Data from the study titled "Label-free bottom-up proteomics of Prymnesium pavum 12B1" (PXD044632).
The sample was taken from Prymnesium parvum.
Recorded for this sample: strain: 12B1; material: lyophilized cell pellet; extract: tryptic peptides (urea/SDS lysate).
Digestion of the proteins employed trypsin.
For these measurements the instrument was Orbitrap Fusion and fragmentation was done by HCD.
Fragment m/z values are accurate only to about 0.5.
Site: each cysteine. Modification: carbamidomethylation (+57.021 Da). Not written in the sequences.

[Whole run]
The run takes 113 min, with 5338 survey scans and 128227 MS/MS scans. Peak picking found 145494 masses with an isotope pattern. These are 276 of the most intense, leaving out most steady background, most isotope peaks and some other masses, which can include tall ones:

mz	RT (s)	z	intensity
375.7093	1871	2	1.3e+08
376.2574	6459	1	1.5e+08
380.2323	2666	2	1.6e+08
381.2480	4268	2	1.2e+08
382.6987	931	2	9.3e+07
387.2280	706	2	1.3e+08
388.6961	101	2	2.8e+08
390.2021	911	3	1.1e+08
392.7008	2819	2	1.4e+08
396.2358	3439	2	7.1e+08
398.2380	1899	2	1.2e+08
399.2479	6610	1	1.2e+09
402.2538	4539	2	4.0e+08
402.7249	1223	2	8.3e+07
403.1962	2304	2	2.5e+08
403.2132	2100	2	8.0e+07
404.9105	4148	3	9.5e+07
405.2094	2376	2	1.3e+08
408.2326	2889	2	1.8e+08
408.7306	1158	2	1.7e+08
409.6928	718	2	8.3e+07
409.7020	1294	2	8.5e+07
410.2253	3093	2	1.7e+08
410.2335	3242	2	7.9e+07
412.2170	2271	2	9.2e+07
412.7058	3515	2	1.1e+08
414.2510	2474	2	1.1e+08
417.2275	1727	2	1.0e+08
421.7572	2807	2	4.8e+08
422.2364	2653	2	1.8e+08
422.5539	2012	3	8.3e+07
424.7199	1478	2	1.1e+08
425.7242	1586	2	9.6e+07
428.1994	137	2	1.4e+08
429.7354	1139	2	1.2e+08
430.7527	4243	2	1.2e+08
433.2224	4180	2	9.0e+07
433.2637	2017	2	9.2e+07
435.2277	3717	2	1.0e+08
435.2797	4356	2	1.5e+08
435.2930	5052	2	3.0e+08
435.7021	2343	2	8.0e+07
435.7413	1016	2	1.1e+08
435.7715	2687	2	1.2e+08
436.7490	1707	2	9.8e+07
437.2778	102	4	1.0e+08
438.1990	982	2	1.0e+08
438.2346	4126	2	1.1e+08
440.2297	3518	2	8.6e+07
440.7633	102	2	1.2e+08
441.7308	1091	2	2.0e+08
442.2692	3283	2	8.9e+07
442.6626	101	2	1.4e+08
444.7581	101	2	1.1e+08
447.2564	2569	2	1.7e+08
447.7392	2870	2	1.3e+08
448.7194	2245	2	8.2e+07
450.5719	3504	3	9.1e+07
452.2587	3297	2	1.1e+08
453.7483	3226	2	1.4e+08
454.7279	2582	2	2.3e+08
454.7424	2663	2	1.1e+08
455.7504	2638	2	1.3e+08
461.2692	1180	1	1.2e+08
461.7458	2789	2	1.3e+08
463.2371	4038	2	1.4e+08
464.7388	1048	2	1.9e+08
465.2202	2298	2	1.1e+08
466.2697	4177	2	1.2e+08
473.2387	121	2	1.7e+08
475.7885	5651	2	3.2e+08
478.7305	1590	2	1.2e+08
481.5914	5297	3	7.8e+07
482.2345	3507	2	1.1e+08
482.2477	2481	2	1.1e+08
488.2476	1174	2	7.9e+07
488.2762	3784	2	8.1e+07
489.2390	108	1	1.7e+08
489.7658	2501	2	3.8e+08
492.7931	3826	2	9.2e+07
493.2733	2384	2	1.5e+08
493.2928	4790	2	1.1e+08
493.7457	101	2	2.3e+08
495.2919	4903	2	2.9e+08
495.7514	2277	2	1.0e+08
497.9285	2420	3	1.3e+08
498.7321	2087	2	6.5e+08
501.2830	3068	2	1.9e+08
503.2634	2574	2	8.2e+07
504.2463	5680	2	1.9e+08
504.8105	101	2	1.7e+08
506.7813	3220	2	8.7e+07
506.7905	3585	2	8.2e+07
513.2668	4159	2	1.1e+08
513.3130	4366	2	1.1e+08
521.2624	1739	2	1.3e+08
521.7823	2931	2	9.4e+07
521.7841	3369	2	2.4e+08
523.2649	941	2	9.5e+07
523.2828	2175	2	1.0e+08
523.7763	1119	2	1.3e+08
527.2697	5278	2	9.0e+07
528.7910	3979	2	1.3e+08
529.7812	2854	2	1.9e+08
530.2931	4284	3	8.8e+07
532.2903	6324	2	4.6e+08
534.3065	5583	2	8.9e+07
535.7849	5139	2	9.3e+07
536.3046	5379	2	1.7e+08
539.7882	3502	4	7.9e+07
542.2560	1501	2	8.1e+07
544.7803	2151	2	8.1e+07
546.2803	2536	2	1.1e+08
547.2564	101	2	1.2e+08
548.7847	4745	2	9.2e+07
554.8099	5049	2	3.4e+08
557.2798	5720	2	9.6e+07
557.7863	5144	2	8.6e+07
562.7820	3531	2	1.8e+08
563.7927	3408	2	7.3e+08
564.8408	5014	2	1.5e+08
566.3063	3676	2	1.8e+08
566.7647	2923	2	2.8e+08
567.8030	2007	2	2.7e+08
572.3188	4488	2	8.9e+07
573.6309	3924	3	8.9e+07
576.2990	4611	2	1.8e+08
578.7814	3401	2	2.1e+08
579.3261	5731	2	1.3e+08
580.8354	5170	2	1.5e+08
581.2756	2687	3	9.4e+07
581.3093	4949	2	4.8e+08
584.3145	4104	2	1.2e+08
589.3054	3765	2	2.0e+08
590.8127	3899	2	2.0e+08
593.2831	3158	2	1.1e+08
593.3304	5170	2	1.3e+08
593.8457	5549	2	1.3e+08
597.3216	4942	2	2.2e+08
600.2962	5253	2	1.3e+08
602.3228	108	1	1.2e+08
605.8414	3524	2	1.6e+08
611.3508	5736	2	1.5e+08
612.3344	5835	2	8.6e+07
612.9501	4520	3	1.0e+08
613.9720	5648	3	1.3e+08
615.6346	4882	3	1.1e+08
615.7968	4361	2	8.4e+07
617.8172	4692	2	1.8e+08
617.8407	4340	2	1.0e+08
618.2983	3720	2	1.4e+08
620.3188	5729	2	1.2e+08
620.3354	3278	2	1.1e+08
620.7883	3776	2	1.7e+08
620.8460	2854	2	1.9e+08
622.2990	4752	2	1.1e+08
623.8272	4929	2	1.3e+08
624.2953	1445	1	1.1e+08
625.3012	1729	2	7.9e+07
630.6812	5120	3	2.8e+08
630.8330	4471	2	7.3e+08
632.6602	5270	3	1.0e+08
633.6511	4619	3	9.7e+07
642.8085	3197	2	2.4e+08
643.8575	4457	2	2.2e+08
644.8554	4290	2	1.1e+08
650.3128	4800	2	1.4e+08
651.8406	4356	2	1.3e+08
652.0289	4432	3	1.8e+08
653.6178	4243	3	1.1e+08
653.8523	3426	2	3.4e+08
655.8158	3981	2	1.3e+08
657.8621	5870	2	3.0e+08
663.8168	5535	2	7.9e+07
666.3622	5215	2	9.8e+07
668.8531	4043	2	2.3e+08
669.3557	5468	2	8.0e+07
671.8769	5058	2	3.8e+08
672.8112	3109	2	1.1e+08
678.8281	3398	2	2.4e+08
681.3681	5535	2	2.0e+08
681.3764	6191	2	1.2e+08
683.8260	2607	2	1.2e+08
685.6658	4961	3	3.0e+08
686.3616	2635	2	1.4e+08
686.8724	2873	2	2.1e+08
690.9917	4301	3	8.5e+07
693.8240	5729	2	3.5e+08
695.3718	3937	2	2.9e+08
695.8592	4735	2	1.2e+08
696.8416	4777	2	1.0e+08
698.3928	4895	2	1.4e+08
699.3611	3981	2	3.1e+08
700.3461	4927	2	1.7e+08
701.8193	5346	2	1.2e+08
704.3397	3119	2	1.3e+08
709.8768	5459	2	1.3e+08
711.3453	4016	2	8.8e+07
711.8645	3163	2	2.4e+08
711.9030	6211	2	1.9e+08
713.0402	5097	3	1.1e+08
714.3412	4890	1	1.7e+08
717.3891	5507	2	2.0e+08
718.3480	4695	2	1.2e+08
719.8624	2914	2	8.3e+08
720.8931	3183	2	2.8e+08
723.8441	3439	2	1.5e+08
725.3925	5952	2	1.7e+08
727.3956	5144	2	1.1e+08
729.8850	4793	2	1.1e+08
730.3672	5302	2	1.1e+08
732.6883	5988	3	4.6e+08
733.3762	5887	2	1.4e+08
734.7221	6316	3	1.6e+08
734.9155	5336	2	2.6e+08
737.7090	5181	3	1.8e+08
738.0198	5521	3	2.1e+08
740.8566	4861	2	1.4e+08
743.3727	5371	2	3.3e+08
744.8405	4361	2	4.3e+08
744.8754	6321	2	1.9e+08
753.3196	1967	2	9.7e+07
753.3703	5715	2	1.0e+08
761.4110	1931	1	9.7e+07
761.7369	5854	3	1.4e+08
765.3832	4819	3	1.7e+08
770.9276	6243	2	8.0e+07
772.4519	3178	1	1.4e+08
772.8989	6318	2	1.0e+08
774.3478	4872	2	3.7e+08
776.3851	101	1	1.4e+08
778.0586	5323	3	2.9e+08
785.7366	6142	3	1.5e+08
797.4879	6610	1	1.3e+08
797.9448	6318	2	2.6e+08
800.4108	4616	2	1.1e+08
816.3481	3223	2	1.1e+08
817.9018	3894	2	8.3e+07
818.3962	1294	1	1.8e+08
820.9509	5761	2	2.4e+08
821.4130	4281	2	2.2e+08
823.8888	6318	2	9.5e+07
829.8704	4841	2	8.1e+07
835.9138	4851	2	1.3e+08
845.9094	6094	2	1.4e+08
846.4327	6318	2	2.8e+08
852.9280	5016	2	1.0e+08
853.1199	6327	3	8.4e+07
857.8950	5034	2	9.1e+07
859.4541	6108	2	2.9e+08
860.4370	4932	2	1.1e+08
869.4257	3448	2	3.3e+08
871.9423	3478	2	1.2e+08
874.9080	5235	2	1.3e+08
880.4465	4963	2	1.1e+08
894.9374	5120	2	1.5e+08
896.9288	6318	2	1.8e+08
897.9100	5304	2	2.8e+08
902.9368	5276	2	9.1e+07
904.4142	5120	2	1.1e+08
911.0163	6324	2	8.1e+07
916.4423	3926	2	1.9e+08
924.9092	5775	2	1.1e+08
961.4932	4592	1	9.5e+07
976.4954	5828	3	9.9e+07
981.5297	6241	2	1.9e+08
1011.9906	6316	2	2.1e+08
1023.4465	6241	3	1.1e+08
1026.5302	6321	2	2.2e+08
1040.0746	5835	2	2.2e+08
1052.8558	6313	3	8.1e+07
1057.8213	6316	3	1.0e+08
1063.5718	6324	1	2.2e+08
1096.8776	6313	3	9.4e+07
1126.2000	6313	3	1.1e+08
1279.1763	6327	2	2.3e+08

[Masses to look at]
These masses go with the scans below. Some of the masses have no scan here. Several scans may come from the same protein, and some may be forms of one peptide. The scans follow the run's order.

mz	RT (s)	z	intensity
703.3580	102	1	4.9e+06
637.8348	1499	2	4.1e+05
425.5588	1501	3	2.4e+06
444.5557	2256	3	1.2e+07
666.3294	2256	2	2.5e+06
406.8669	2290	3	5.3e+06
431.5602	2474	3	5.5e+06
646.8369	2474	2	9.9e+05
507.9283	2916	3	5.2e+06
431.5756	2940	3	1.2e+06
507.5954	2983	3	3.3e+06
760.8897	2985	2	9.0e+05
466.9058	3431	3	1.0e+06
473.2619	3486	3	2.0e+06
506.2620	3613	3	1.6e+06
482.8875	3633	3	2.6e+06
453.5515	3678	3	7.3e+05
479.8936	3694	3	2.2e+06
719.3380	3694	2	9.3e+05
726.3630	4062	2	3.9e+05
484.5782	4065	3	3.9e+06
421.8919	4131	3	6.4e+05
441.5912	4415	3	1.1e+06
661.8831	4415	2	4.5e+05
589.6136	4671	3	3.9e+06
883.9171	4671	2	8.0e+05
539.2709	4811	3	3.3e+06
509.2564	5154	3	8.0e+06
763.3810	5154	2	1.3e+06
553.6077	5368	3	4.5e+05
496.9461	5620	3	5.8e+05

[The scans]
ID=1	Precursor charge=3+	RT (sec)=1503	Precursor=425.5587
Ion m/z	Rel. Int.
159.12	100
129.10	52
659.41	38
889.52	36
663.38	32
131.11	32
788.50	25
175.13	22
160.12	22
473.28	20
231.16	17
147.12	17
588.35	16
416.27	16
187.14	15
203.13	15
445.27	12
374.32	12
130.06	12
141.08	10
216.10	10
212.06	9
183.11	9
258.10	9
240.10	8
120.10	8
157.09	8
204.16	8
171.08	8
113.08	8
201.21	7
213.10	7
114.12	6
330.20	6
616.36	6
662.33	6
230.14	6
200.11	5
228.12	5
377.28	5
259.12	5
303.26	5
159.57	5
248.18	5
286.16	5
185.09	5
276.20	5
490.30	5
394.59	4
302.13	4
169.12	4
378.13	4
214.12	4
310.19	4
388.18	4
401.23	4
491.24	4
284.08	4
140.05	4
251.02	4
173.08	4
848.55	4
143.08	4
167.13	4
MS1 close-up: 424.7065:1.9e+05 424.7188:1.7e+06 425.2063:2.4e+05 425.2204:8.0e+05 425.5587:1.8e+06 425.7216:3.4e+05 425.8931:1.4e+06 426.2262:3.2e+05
Candidates, best first:
#1 ASAGVTEADVAKR, probability 99%
Fragment matches: 131.11 a2, 141.08 b2-H2O, 157.09 y1-H2O, 159.12 b2, 175.13 y1, 212.06 b3-H2O, 230.14 b3, 303.26 y2, 374.32 y3, 445.27 y8++, 473.28 y4, 588.35 y5, 616.36 b7, 659.41 y6, 788.50 y7, 889.52 y8

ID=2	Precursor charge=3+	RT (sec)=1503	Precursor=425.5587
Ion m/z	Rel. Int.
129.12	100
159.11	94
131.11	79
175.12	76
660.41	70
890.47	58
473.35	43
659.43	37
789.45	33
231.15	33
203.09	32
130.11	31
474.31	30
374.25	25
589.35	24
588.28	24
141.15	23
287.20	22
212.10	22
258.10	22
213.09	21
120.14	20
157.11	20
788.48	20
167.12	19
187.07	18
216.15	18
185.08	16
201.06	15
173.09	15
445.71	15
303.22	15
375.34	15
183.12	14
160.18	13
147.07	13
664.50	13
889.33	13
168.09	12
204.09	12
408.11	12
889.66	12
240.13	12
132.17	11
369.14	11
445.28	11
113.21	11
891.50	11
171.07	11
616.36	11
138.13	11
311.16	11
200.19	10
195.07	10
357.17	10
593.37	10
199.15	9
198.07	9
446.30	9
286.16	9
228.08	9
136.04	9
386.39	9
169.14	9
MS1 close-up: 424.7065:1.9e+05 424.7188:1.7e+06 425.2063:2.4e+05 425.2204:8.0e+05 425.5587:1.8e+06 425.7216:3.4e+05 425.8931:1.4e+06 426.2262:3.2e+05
Same precursor as scan 1 and at about the same time. Shared peaks include that scan's y1, y2, y3, y4, y5, y6, y7 and y8++.
Candidates, best first:
#1 ASAGVTEADVAKR, probability 99%
Fragment matches: 131.11 a2, 157.11 y1-H2O, 159.11 b2, 175.12 y1, 212.10 b3-H2O, 287.20 b4, 303.22 y2, 374.25 y3, 445.28 y8++, 473.35 y4, 588.28 y5, 616.36 b7, 659.43 y6, 788.48 y7

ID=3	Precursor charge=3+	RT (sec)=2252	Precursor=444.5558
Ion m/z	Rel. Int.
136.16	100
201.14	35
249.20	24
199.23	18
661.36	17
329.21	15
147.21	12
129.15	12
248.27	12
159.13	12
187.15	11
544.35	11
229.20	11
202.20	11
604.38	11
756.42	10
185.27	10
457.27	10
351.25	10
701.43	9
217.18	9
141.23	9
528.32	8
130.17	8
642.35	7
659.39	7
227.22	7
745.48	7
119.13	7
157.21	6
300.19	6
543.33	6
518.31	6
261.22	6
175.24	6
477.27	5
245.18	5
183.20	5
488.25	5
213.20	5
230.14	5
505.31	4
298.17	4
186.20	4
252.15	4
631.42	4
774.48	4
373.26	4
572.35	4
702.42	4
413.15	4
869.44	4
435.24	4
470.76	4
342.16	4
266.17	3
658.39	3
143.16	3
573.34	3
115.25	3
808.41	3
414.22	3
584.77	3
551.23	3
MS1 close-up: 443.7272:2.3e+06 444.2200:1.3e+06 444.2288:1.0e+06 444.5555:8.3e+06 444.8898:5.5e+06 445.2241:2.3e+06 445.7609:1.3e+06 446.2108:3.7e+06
Candidates, best first:
#1 YLDALNHQETK, probability 99%
Fragment matches: 129.15 y1-H2O, 136.16 imm. Y, 147.21 y1, 248.27 y2, 249.20 a2, 470.76 y8++, 505.31 y4, 528.32 y9++, 642.35 y5, 756.42 y6, 869.44 y7

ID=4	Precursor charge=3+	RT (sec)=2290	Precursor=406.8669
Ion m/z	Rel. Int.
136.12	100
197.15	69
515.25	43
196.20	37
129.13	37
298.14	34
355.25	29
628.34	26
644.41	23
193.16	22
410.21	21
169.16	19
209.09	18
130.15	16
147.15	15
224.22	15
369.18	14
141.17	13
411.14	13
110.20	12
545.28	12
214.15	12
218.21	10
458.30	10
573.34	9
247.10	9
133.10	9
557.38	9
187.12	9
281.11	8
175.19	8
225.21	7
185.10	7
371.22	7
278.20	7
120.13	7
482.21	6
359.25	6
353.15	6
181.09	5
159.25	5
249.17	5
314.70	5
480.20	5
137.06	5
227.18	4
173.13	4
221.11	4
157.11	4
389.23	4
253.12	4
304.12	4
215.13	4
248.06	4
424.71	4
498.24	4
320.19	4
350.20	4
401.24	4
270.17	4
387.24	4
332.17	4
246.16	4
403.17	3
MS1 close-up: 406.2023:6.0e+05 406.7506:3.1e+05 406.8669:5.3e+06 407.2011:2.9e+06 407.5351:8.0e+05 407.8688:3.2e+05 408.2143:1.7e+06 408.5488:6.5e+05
Candidates, best first:
#1 QIEGYLCHAK, probability 99%
Fragment matches: 110.20 imm. H, 129.13 y1-H2O, 136.12 imm. Y, 147.15 y1, 214.15 a2, 218.21 y2, 224.22 b2-H2O, 314.70 y5++, 355.25 y3, 371.22 b3, 410.21 b4-H2O, 424.71 y7++, 498.24 y4-NH3, 515.25 y4, 573.34 b5-H2O, 628.34 y5

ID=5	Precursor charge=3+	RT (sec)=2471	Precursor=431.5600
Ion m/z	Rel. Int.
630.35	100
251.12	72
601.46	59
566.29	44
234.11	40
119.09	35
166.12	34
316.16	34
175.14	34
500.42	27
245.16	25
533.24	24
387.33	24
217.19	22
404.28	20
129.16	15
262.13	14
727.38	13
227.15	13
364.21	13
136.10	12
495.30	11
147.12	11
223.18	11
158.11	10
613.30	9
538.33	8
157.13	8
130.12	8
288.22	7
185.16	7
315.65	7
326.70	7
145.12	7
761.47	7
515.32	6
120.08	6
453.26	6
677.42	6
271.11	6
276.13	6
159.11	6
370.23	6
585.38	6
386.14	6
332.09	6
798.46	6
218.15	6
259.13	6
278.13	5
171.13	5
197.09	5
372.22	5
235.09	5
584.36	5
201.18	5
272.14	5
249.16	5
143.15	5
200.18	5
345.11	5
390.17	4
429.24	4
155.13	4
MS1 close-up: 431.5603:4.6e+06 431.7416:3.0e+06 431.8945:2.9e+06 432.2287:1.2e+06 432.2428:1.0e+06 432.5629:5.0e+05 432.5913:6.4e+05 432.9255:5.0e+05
Candidates, best first:
#1 IHPFAPPEQTR, probability 99%
Fragment matches: 157.13 y1-H2O, 158.11 y1-NH3, 175.14 y1, 223.18 a2, 251.12 b2, 259.13 y2-NH3, 276.13 y2, 316.16 y5++, 364.21 y6++, 404.28 y3, 495.30 b4, 500.42 b9-H2O++, 515.32 y4-H2O, 533.24 y4, 566.29 b5, 613.30 y5-NH3, 630.35 y5, 727.38 y6, 798.46 y7

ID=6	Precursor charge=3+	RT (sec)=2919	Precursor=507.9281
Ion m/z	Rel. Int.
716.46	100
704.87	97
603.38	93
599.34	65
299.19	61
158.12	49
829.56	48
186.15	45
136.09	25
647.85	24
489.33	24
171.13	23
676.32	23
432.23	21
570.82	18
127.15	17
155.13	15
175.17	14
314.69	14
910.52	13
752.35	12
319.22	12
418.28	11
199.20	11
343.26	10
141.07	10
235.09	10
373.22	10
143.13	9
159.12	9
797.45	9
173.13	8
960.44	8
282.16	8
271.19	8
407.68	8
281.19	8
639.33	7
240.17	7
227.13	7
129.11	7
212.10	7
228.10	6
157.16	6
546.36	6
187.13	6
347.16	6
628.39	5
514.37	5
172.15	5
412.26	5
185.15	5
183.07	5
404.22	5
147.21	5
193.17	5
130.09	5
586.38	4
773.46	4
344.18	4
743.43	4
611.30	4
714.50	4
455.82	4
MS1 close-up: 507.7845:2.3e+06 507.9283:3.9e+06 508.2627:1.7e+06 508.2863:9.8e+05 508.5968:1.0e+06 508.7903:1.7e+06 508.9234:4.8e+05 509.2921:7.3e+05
Candidates, best first:
#1 LGGPGYYGEVRPTR, probability 99%
Fragment matches: 136.09 imm. Y, 143.13 a2, 157.16 y1-H2O, 158.12 y1-NH3, 171.13 b2, 175.17 y1, 314.69 y5++, 373.22 y3, 407.68 y7++, 432.23 y11+++, 489.33 y8++, 570.82 y9++, 599.34 y10++, 611.30 y5-NH3, 628.39 y5, 647.85 y11++, 676.32 y12++, 704.87 y13++, 797.45 y7-NH3, 960.44 y8-NH3

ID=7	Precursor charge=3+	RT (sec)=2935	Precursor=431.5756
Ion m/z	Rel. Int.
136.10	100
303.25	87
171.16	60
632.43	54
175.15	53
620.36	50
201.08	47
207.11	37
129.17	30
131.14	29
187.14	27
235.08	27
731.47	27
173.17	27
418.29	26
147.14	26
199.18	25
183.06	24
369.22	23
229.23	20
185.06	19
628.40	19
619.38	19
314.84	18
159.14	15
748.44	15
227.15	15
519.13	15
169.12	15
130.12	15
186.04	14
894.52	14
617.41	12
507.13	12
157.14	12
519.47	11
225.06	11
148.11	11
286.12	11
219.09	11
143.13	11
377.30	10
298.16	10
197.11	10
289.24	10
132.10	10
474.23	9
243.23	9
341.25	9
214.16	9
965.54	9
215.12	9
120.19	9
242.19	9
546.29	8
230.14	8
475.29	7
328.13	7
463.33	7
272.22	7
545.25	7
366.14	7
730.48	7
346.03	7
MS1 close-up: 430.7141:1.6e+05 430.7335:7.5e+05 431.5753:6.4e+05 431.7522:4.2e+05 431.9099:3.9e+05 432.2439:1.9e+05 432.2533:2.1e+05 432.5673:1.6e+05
Candidates, best first:
#1 VVEAYVLTDKR, probability 99%
Fragment matches: 136.10 imm. Y, 157.14 y1-H2O, 171.16 a2, 175.15 y1, 199.18 b2, 303.25 y2, 328.13 b3, 366.14 y6++, 418.29 y3, 632.43 y5, 731.47 y6, 894.52 y7, 965.54 y8

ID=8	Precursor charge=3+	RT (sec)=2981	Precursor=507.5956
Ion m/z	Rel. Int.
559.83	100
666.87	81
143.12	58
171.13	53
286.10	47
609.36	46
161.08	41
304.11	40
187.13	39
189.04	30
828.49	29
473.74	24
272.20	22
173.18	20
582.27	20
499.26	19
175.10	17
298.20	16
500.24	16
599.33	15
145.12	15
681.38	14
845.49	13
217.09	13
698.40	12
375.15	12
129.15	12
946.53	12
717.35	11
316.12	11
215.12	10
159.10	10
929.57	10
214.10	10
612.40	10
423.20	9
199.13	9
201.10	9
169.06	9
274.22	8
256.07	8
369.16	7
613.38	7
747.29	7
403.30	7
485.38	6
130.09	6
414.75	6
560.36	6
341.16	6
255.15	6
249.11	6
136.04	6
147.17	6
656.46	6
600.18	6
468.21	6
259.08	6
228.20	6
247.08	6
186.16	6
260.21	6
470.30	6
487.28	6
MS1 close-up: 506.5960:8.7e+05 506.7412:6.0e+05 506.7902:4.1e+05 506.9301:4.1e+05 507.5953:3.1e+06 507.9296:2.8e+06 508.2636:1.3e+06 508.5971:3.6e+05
Candidates, best first:
#1 STDVTATFVNGRPR, probability 99%
Fragment matches: 161.08 a2, 171.13 b2-H2O, 175.10 y1, 189.04 b2, 255.15 y2-NH3, 272.20 y2, 286.10 b3-H2O, 304.11 b3, 375.15 a4, 423.20 y7++, 468.21 y4-NH3, 473.74 y8++, 485.38 y4, 559.83 y10++, 582.27 y5-NH3, 599.33 y5, 600.18 y5 M+1, 609.36 y11++, 666.87 y12++, 681.38 y6-NH3, 698.40 y6, 717.35 y13++, 845.49 y7, 946.53 y8

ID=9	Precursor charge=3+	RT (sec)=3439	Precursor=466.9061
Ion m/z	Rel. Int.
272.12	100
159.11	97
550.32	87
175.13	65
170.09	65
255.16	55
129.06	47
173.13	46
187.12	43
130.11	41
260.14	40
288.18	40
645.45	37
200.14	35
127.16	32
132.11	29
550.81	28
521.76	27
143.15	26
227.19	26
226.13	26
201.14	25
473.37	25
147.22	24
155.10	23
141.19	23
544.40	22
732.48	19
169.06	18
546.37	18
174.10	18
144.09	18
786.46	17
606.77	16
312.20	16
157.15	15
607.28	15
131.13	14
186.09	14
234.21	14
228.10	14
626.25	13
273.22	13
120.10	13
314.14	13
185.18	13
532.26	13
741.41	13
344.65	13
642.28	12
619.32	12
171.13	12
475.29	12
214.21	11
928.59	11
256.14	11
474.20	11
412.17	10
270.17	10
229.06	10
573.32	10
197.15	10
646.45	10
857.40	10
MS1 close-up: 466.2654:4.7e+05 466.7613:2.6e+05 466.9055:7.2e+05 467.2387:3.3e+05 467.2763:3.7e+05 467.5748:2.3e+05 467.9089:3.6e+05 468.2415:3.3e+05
Candidates, best first:
#1 WIGPAADDEIRR, probability 99%
Fragment matches: 159.11 imm. W, 175.13 y1, 272.12 a2, 473.37 y8++, 521.76 y9++, 550.32 y10++, 573.32 y4, 606.77 y11++

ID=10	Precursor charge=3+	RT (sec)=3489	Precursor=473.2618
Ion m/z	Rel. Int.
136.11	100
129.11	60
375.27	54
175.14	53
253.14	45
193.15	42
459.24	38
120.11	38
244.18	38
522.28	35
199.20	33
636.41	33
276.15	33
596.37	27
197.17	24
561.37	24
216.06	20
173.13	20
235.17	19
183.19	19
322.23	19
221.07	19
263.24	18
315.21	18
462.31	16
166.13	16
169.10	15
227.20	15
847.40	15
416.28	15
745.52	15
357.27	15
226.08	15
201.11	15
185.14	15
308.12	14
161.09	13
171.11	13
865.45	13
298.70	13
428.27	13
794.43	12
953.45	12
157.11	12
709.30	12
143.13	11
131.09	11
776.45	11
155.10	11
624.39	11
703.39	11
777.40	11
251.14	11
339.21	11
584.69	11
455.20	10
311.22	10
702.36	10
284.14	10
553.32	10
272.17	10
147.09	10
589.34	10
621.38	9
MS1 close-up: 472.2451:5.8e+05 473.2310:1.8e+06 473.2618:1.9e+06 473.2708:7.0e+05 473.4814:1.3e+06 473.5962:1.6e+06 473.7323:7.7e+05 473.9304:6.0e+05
Candidates, best first:
#1 IKDPVAGTNFVTR, probability 99%
Fragment matches: 120.11 imm. F, 157.11 y1-H2O, 175.14 y1, 276.15 y2, 339.21 b3-H2O, 357.27 b3, 375.27 y3, 522.28 y4, 553.32 b5, 624.39 b6, 636.41 y5, 794.43 y7, 865.45 y8

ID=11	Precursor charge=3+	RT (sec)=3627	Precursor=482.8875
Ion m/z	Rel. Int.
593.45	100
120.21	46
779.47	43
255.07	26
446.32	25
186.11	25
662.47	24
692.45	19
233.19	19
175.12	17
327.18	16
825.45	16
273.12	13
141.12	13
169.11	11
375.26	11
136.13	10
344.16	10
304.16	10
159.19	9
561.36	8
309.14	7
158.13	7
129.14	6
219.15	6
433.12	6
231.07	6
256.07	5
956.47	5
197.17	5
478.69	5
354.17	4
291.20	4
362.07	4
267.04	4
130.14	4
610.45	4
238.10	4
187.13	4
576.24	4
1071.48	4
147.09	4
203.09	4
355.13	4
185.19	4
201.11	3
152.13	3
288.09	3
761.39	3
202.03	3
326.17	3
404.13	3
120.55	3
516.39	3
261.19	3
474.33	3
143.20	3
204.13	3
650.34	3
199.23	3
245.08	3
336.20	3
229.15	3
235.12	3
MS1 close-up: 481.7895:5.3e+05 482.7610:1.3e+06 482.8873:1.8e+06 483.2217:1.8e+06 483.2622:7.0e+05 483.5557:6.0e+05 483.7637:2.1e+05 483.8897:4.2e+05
Candidates, best first:
#1 FLDDMYTKEER, probability 99%
Fragment matches: 120.21 imm. F, 136.13 imm. Y, 158.13 y1-NH3, 175.12 y1, 233.19 a2, 261.19 b2, 304.16 y2, 478.69 y7++, 561.36 y4, 593.45 y9++, 650.34 y10++, 662.47 y5, 825.45 y6, 956.47 y7, 1071.48 y8

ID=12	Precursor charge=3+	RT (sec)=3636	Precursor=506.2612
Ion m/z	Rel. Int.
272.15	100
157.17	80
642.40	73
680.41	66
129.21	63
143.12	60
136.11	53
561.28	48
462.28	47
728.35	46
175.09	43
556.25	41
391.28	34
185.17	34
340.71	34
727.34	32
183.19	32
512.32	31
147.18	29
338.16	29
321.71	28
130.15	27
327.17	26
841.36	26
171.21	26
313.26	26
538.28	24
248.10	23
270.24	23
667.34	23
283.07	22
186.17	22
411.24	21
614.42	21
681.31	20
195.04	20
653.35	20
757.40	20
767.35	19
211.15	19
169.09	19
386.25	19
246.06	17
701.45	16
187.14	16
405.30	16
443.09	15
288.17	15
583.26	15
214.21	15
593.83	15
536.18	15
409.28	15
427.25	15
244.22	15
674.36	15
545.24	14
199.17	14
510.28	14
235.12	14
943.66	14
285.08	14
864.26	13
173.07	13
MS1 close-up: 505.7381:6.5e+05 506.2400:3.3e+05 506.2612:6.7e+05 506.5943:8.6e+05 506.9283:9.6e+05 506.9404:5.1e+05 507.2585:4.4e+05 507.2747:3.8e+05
Candidates, best first:
#1 IGHTFPPSPATYTK, probability 99%
Fragment matches: 129.21 y1-H2O, 136.11 imm. Y, 143.12 a2, 147.18 y1, 171.21 b2, 248.10 y2, 327.17 b6++, 340.71 y6++, 391.28 b4-H2O, 409.28 b4, 411.24 y3, 512.32 y4, 538.28 b5-H2O, 556.25 b5, 583.26 y5, 653.35 b6, 680.41 y6, 681.31 y6 M+1, 767.35 y7

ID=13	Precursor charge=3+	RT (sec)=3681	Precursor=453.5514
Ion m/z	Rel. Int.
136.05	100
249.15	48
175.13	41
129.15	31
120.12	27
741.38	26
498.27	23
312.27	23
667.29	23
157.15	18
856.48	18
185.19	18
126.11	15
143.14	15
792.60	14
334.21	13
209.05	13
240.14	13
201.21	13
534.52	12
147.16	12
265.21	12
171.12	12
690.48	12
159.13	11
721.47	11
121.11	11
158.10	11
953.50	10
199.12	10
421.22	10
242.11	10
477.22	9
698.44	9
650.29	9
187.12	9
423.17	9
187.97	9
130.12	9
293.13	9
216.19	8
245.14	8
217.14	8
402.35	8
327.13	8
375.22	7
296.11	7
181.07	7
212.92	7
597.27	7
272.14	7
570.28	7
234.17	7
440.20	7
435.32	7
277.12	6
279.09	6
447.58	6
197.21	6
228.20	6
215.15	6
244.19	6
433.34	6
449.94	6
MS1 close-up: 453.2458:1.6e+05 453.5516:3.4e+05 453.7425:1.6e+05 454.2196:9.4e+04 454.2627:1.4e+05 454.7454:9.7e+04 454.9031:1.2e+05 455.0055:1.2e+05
Candidates, best first:
#1 LYEPDGSVWHR, probability 99%
Fragment matches: 136.05 imm. Y, 159.13 imm. W, 175.13 y1, 249.15 a2, 277.12 b2, 312.27 y2, 447.58 parent-H2O+++, 477.22 y8++, 498.27 y3, 597.27 y4, 741.38 y6, 856.48 y7, 953.50 y8

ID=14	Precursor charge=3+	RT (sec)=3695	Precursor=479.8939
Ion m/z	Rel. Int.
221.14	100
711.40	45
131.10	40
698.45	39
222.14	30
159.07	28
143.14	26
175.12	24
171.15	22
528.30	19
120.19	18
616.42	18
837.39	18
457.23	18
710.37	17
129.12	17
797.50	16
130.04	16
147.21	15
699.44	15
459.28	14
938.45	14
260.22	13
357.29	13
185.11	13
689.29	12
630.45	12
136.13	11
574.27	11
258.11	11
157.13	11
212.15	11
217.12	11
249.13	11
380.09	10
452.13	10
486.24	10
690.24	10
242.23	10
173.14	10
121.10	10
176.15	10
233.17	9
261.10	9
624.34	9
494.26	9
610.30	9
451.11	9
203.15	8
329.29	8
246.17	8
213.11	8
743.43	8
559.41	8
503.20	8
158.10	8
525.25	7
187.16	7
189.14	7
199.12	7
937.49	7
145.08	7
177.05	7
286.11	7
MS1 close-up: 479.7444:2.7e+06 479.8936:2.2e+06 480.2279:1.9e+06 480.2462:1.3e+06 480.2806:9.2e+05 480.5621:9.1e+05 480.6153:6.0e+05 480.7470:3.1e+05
Candidates, best first:
#1 SAVAATTFDDFHR, probability 99%
Fragment matches: 120.19 imm. F, 131.10 a2, 159.07 b2, 175.12 y1, 258.11 b3, 329.29 b4, 451.11 y12+++, 459.28 y3, 574.27 y4, 689.29 y5, 937.49 y7

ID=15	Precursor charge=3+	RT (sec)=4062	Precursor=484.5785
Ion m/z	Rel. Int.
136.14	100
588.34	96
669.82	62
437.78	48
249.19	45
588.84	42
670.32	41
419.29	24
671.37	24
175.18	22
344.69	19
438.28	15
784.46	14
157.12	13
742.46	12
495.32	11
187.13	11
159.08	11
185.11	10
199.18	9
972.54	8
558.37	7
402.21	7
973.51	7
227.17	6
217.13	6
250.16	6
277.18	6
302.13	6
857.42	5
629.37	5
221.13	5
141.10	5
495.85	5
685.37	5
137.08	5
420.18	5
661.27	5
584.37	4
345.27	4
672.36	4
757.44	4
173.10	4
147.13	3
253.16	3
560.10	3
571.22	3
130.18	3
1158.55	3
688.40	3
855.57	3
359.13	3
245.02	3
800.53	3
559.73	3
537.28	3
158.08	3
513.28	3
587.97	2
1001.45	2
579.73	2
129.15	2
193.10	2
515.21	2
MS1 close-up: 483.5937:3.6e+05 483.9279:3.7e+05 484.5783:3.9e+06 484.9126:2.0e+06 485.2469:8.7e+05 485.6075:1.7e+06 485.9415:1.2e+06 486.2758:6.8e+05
Candidates, best first:
#1 IYGEDGELRPFR, probability 99%
Fragment matches: 136.14 imm. Y, 157.12 y1-H2O, 175.18 y1, 249.19 a2, 277.18 b2, 344.69 y5++, 402.21 y3-NH3, 419.29 y3, 420.18 y3 M+1, 437.78 y7++, 495.32 y8++, 558.37 y4-NH3, 559.73 y9++, 588.34 y10++, 669.82 y11++, 688.40 y5

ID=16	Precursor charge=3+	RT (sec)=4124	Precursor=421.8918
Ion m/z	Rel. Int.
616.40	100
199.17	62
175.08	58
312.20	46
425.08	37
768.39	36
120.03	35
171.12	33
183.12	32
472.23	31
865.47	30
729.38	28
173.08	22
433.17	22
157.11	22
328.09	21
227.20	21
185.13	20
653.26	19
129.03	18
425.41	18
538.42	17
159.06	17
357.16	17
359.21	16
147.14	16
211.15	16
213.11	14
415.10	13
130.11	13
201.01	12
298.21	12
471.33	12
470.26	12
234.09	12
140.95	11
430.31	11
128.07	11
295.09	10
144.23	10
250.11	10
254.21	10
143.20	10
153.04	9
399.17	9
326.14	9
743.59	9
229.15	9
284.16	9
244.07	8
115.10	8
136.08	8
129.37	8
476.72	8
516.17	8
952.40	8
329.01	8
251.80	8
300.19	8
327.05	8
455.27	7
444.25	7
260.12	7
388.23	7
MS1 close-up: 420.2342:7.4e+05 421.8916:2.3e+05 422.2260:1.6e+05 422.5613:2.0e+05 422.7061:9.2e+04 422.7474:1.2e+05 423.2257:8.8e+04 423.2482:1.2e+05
Candidates, best first:
#1 TPISPDDLLHR, probability 99%
Fragment matches: 171.12 a2, 175.08 y1, 199.17 b2, 284.16 a3, 312.20 y2 or b3, 388.23 y10+++, 399.17 b4, 425.08 y3, 433.17 y7++, 476.72 y8++ or b9++, 538.42 y4, 653.26 y5, 768.39 y6, 865.47 y7

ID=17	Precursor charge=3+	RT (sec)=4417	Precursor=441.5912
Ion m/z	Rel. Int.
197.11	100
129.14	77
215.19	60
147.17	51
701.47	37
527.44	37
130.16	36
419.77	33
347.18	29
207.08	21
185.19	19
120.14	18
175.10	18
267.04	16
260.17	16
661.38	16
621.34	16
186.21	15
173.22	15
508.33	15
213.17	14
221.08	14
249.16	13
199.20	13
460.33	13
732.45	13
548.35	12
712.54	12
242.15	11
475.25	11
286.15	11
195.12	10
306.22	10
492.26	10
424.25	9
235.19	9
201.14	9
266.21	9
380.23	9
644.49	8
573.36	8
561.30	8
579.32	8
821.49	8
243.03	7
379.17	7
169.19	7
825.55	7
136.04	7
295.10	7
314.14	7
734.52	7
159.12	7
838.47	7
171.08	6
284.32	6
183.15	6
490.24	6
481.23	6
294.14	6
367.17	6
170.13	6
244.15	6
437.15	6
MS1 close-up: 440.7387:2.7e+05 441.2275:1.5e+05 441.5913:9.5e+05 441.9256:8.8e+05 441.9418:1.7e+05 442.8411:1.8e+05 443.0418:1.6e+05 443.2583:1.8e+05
Candidates, best first:
#1 EILEHGALLSIK, probability 99%
Fragment matches: 129.14 y1-H2O, 147.17 y1, 215.19 a2, 242.15 y2-H2O, 260.17 y2, 347.18 y3, 419.77 y8++, 460.33 y4, 475.25 y9-H2O++, 573.36 y5, 644.49 y6, 661.38 b6-H2O, 701.47 y7, 821.49 y8-NH3, 838.47 y8

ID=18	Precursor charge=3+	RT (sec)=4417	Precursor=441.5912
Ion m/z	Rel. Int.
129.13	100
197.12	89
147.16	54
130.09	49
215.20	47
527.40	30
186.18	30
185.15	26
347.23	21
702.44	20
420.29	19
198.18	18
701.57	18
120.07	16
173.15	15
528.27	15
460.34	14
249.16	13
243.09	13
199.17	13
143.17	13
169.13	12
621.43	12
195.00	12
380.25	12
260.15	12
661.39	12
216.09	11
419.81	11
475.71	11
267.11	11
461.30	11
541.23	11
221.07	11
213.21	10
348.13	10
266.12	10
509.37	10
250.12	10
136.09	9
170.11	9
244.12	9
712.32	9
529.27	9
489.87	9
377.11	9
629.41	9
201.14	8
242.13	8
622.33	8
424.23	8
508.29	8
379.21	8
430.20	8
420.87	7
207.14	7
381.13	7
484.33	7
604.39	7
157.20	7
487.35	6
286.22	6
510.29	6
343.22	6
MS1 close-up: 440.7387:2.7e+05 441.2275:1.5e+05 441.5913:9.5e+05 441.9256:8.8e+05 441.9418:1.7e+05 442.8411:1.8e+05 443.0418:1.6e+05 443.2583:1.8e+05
Same precursor as scan 17 and at about the same time. The peaks in common include scan 17's y1, y2, y3, y4, y7 and y8++.
Candidates, best first:
#1 EILEHGALLSIK, probability 99%
Fragment matches: 129.13 y1-H2O, 147.16 y1, 215.20 a2, 243.09 b2, 260.15 y2, 347.23 y3, 419.81 y8++, 460.34 y4, 484.33 y9++, 604.39 b5-H2O, 661.39 b6-H2O, 701.57 y7

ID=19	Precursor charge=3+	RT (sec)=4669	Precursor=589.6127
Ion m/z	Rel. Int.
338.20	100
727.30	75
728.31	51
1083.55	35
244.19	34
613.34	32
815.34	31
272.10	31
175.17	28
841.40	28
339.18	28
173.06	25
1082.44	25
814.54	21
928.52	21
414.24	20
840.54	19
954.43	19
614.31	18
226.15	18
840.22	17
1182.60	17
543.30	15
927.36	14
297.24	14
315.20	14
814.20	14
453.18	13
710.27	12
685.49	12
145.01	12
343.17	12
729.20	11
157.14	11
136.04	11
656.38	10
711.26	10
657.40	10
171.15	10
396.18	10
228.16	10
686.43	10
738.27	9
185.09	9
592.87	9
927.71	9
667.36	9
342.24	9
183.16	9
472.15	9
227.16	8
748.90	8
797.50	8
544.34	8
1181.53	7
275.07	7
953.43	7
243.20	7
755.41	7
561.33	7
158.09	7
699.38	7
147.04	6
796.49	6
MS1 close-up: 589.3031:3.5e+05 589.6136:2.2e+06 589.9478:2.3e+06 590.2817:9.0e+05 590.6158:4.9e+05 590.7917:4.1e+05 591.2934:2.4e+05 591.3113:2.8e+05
Candidates, best first:
#1 DGVADKVEILNCDYR, probability 99%
Fragment matches: 136.04 imm. Y, 145.01 a2, 157.14 y1-H2O, 173.06 b2, 175.17 y1, 244.19 a3, 272.10 b3, 315.20 a4, 338.20 y2, 343.17 b4 or b7++, 453.18 y3, 613.34 y4, 667.36 b7-H2O, 685.49 b7, 710.27 y5-NH3, 727.30 y5, 796.49 b8-H2O, 814.54 b8, 840.54 y6, 927.36 b9, 953.43 y7, 1082.44 y8, 1181.53 y9

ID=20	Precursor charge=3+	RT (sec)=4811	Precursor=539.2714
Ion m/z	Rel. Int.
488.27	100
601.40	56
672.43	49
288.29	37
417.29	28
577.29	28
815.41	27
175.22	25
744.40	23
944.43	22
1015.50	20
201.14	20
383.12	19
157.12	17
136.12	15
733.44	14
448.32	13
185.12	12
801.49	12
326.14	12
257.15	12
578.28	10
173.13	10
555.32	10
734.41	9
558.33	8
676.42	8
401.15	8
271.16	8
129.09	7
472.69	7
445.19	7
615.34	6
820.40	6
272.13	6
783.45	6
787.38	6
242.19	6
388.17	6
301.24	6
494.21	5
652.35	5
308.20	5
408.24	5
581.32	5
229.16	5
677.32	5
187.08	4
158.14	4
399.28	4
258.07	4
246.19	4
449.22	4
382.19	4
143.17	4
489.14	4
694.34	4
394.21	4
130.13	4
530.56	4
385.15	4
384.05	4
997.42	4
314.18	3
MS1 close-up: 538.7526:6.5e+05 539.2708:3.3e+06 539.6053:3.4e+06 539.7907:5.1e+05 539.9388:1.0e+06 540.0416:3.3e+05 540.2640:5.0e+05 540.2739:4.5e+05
Candidates, best first:
#1 YSHGLGEAEALAELR, probability 99%
Fragment matches: 136.12 imm. Y, 157.12 y1-H2O, 175.22 y1, 288.29 y2, 301.24 y5++, 308.20 b6++, 388.17 b3, 408.24 b8++, 417.29 y3, 445.19 b4, 472.69 b9++, 488.27 y4, 489.14 y4 M+1, 558.33 b5, 601.40 y5, 615.34 b6, 672.43 y6, 744.40 b7, 783.45 y7-H2O, 801.49 y7, 815.41 b8, 944.43 b9, 1015.50 b10

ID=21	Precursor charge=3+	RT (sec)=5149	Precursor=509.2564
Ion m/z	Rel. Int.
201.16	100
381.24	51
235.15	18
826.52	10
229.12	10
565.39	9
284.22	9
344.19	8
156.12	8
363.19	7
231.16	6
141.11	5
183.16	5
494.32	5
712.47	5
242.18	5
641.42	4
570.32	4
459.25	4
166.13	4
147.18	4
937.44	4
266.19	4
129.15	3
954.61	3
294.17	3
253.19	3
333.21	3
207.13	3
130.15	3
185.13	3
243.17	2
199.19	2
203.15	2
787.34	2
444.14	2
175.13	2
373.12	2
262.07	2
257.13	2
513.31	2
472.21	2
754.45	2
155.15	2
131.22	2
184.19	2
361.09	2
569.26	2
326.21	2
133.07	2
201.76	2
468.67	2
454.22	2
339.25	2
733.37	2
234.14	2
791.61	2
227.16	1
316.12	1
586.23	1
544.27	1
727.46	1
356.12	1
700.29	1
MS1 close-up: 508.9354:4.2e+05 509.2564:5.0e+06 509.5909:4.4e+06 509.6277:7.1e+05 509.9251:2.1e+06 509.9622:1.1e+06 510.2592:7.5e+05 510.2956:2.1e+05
Candidates, best first:
#1 DIDDLQNFAIPHK, probability 99%
Fragment matches: 129.15 y1-H2O, 147.18 y1, 201.16 a2, 229.12 b2, 266.19 y2-H2O, 284.22 y2, 344.19 b3, 381.24 y3, 459.25 b4, 494.32 y4, 565.39 y5, 712.47 y6, 826.52 y7, 954.61 y8

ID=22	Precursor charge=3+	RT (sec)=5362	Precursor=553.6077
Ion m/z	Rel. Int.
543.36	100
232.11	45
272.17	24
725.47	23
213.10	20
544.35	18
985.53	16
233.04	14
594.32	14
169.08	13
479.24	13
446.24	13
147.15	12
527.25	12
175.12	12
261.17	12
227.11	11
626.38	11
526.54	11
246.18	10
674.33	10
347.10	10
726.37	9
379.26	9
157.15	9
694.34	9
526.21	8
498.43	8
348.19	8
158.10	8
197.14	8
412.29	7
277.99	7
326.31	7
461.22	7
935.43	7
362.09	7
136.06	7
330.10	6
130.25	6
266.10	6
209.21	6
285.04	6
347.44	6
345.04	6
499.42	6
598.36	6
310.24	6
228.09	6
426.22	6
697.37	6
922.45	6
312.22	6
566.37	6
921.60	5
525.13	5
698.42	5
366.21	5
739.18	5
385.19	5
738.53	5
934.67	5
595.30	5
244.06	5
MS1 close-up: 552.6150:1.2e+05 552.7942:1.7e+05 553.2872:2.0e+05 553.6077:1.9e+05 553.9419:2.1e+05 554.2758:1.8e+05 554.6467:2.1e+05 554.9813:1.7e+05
Candidates, best first:
#1 MPIHFVPYMPVDGR, probability 98%
Fragment matches: 136.06 imm. Y, 157.15 y1-H2O, 175.12 y1, 232.11 y2, 272.17 y5++, 330.10 y3-NH3, 347.10 y3, 446.24 y4, 461.22 b4-H2O, 479.24 b4, 526.21 y5-NH3, 543.36 y5, 544.35 y5 M+1, 626.38 b5, 674.33 y6, 697.37 a6, 725.47 b6, 726.37 b6 M+1, 985.53 b8

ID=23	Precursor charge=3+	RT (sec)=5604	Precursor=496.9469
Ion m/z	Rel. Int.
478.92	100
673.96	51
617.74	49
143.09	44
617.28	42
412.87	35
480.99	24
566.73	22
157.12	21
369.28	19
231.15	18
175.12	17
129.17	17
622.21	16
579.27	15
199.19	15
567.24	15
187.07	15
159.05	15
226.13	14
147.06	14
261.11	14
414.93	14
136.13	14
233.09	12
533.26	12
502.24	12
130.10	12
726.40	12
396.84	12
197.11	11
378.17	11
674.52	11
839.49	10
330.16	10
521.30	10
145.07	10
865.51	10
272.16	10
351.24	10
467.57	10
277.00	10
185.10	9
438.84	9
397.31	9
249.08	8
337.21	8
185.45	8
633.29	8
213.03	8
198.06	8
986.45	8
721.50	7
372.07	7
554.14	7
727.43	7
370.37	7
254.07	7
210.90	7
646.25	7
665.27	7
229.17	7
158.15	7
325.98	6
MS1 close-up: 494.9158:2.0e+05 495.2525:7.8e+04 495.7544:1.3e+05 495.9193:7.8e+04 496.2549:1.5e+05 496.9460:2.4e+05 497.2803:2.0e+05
Candidates, best first:
#1 AALTEFLFARPPR, probability 99%
Fragment matches: 143.09 b2, 157.12 y1-H2O, 175.12 y1, 185.10 y3++, 272.16 y2, 351.24 y3-H2O, 369.28 y3, 370.37 y3 M+1, 502.24 y8++, 566.73 y9++, 579.27 y5-NH3, 617.74 y10++, 633.29 b6, 673.96 y11++

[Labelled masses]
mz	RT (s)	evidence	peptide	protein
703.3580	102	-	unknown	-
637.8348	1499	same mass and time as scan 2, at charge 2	ASAGVTEADVAKR	Glycine cleavage system P protein (A0AB34I7M3)
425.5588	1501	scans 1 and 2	ASAGVTEADVAKR	Glycine cleavage system P protein (A0AB34I7M3)
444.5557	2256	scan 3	YLDALNHQETK	hydroxymethylbilane synthase (A0AB34J8B4)
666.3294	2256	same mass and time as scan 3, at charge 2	YLDALNHQETK	hydroxymethylbilane synthase (A0AB34J8B4)
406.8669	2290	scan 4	QIEGYLCHAK	Pyruvate kinase (A0AB34K904)
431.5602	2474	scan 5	IHPFAPPEQTR	Glycine cleavage system P protein (A0AB34I7M3)
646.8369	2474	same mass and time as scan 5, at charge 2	IHPFAPPEQTR	Glycine cleavage system P protein (A0AB34I7M3)
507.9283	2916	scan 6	LGGPGYYGEVRPTR	Uncharacterized protein (A0AB34JK02)
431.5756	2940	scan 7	VVEAYVLTDKR	Major vault protein (A0AB34IRM6)
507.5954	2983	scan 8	STDVTATFVNGRPR	Photosystem II reaction center Psb28 protein (A0AB34K109)
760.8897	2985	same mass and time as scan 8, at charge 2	STDVTATFVNGRPR	Photosystem II reaction center Psb28 protein (A0AB34K109)
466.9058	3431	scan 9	WIGPAADDEIRR	Ferrochelatase (A0AB34K4Z1)
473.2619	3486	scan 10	IKDPVAGTNFVTR	VDE lipocalin domain-containing protein (A0AB34J932)
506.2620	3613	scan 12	IGHTFPPSPATYTK	Uncharacterized protein (A0AB34J760)
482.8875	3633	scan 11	FLDDMYTKEER	aspartate-semialdehyde dehydrogenase (A0AB34JIF0)
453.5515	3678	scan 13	LYEPDGSVWHR	AMP-dependent synthetase/ligase domain-containing protein (A0AB34IH04)
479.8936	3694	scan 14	SAVAATTFDDFHR	Major vault protein (A0AB34IRM6)
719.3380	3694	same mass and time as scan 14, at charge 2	SAVAATTFDDFHR	Major vault protein (A0AB34IRM6)
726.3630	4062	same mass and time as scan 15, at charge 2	IYGEDGELRPFR	Uncharacterized protein (A0AB34JK02)
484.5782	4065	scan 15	IYGEDGELRPFR	Uncharacterized protein (A0AB34JK02)
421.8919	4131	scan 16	TPISPDDLLHR	AMP-dependent synthetase/ligase domain-containing protein (A0AB34IH04)
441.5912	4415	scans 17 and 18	EILEHGALLSIK	PCI domain-containing protein (A0AB34JLI8)
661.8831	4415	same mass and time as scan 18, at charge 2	EILEHGALLSIK	PCI domain-containing protein (A0AB34JLI8)
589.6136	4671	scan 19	DGVADKVEILNCDYR	sphingolipid C(9)-methyltransferase (A0AB34IQ06)
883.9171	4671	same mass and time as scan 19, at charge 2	DGVADKVEILNCDYR	sphingolipid C(9)-methyltransferase (A0AB34IQ06)
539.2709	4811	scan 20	YSHGLGEAEALAELR	Glycine cleavage system P protein (A0AB34I7M3)
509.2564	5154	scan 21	DIDDLQNFAIPHK	Pyruvate kinase (A0AB34K904)
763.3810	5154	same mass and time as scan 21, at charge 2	DIDDLQNFAIPHK	Pyruvate kinase (A0AB34K904)
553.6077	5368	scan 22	MPIHFVPYMPVDGR	AMP-dependent synthetase/ligase domain-containing protein (A0AB34IH04)
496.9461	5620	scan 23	AALTEFLFARPPR	Annexin (A0AB34KEK0)

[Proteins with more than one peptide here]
- Scans 1, 2, 5 and 20: 3 peptides of Glycine cleavage system P protein (AB1Y20_017002, A0AB34I7M3). These scans cover residues 70-84, 544-554 and 834-846 of its 980 residues.
- Scans 4 and 21: 2 peptides of Pyruvate kinase (AB1Y20_000413, A0AB34K904). These scans cover residues 208-220 and 454-463 of its 530 residues.
- Scans 6 and 15: 2 peptides of Uncharacterized protein (AB1Y20_017270, A0AB34JK02). These scans cover residues 109-120 and 571-584 of its 600 residues.
- Scans 7 and 14: 2 peptides of Major vault protein (AB1Y20_012266, A0AB34IRM6). These scans cover residues 255-265 and 594-606 of its 864 residues.
- Scans 13, 16 and 22: 3 peptides of AMP-dependent synthetase/ligase domain-containing protein (AB1Y20_014023, A0AB34IH04). These scans cover residues 431-441, 531-544 and 807-817 of its 944 residues.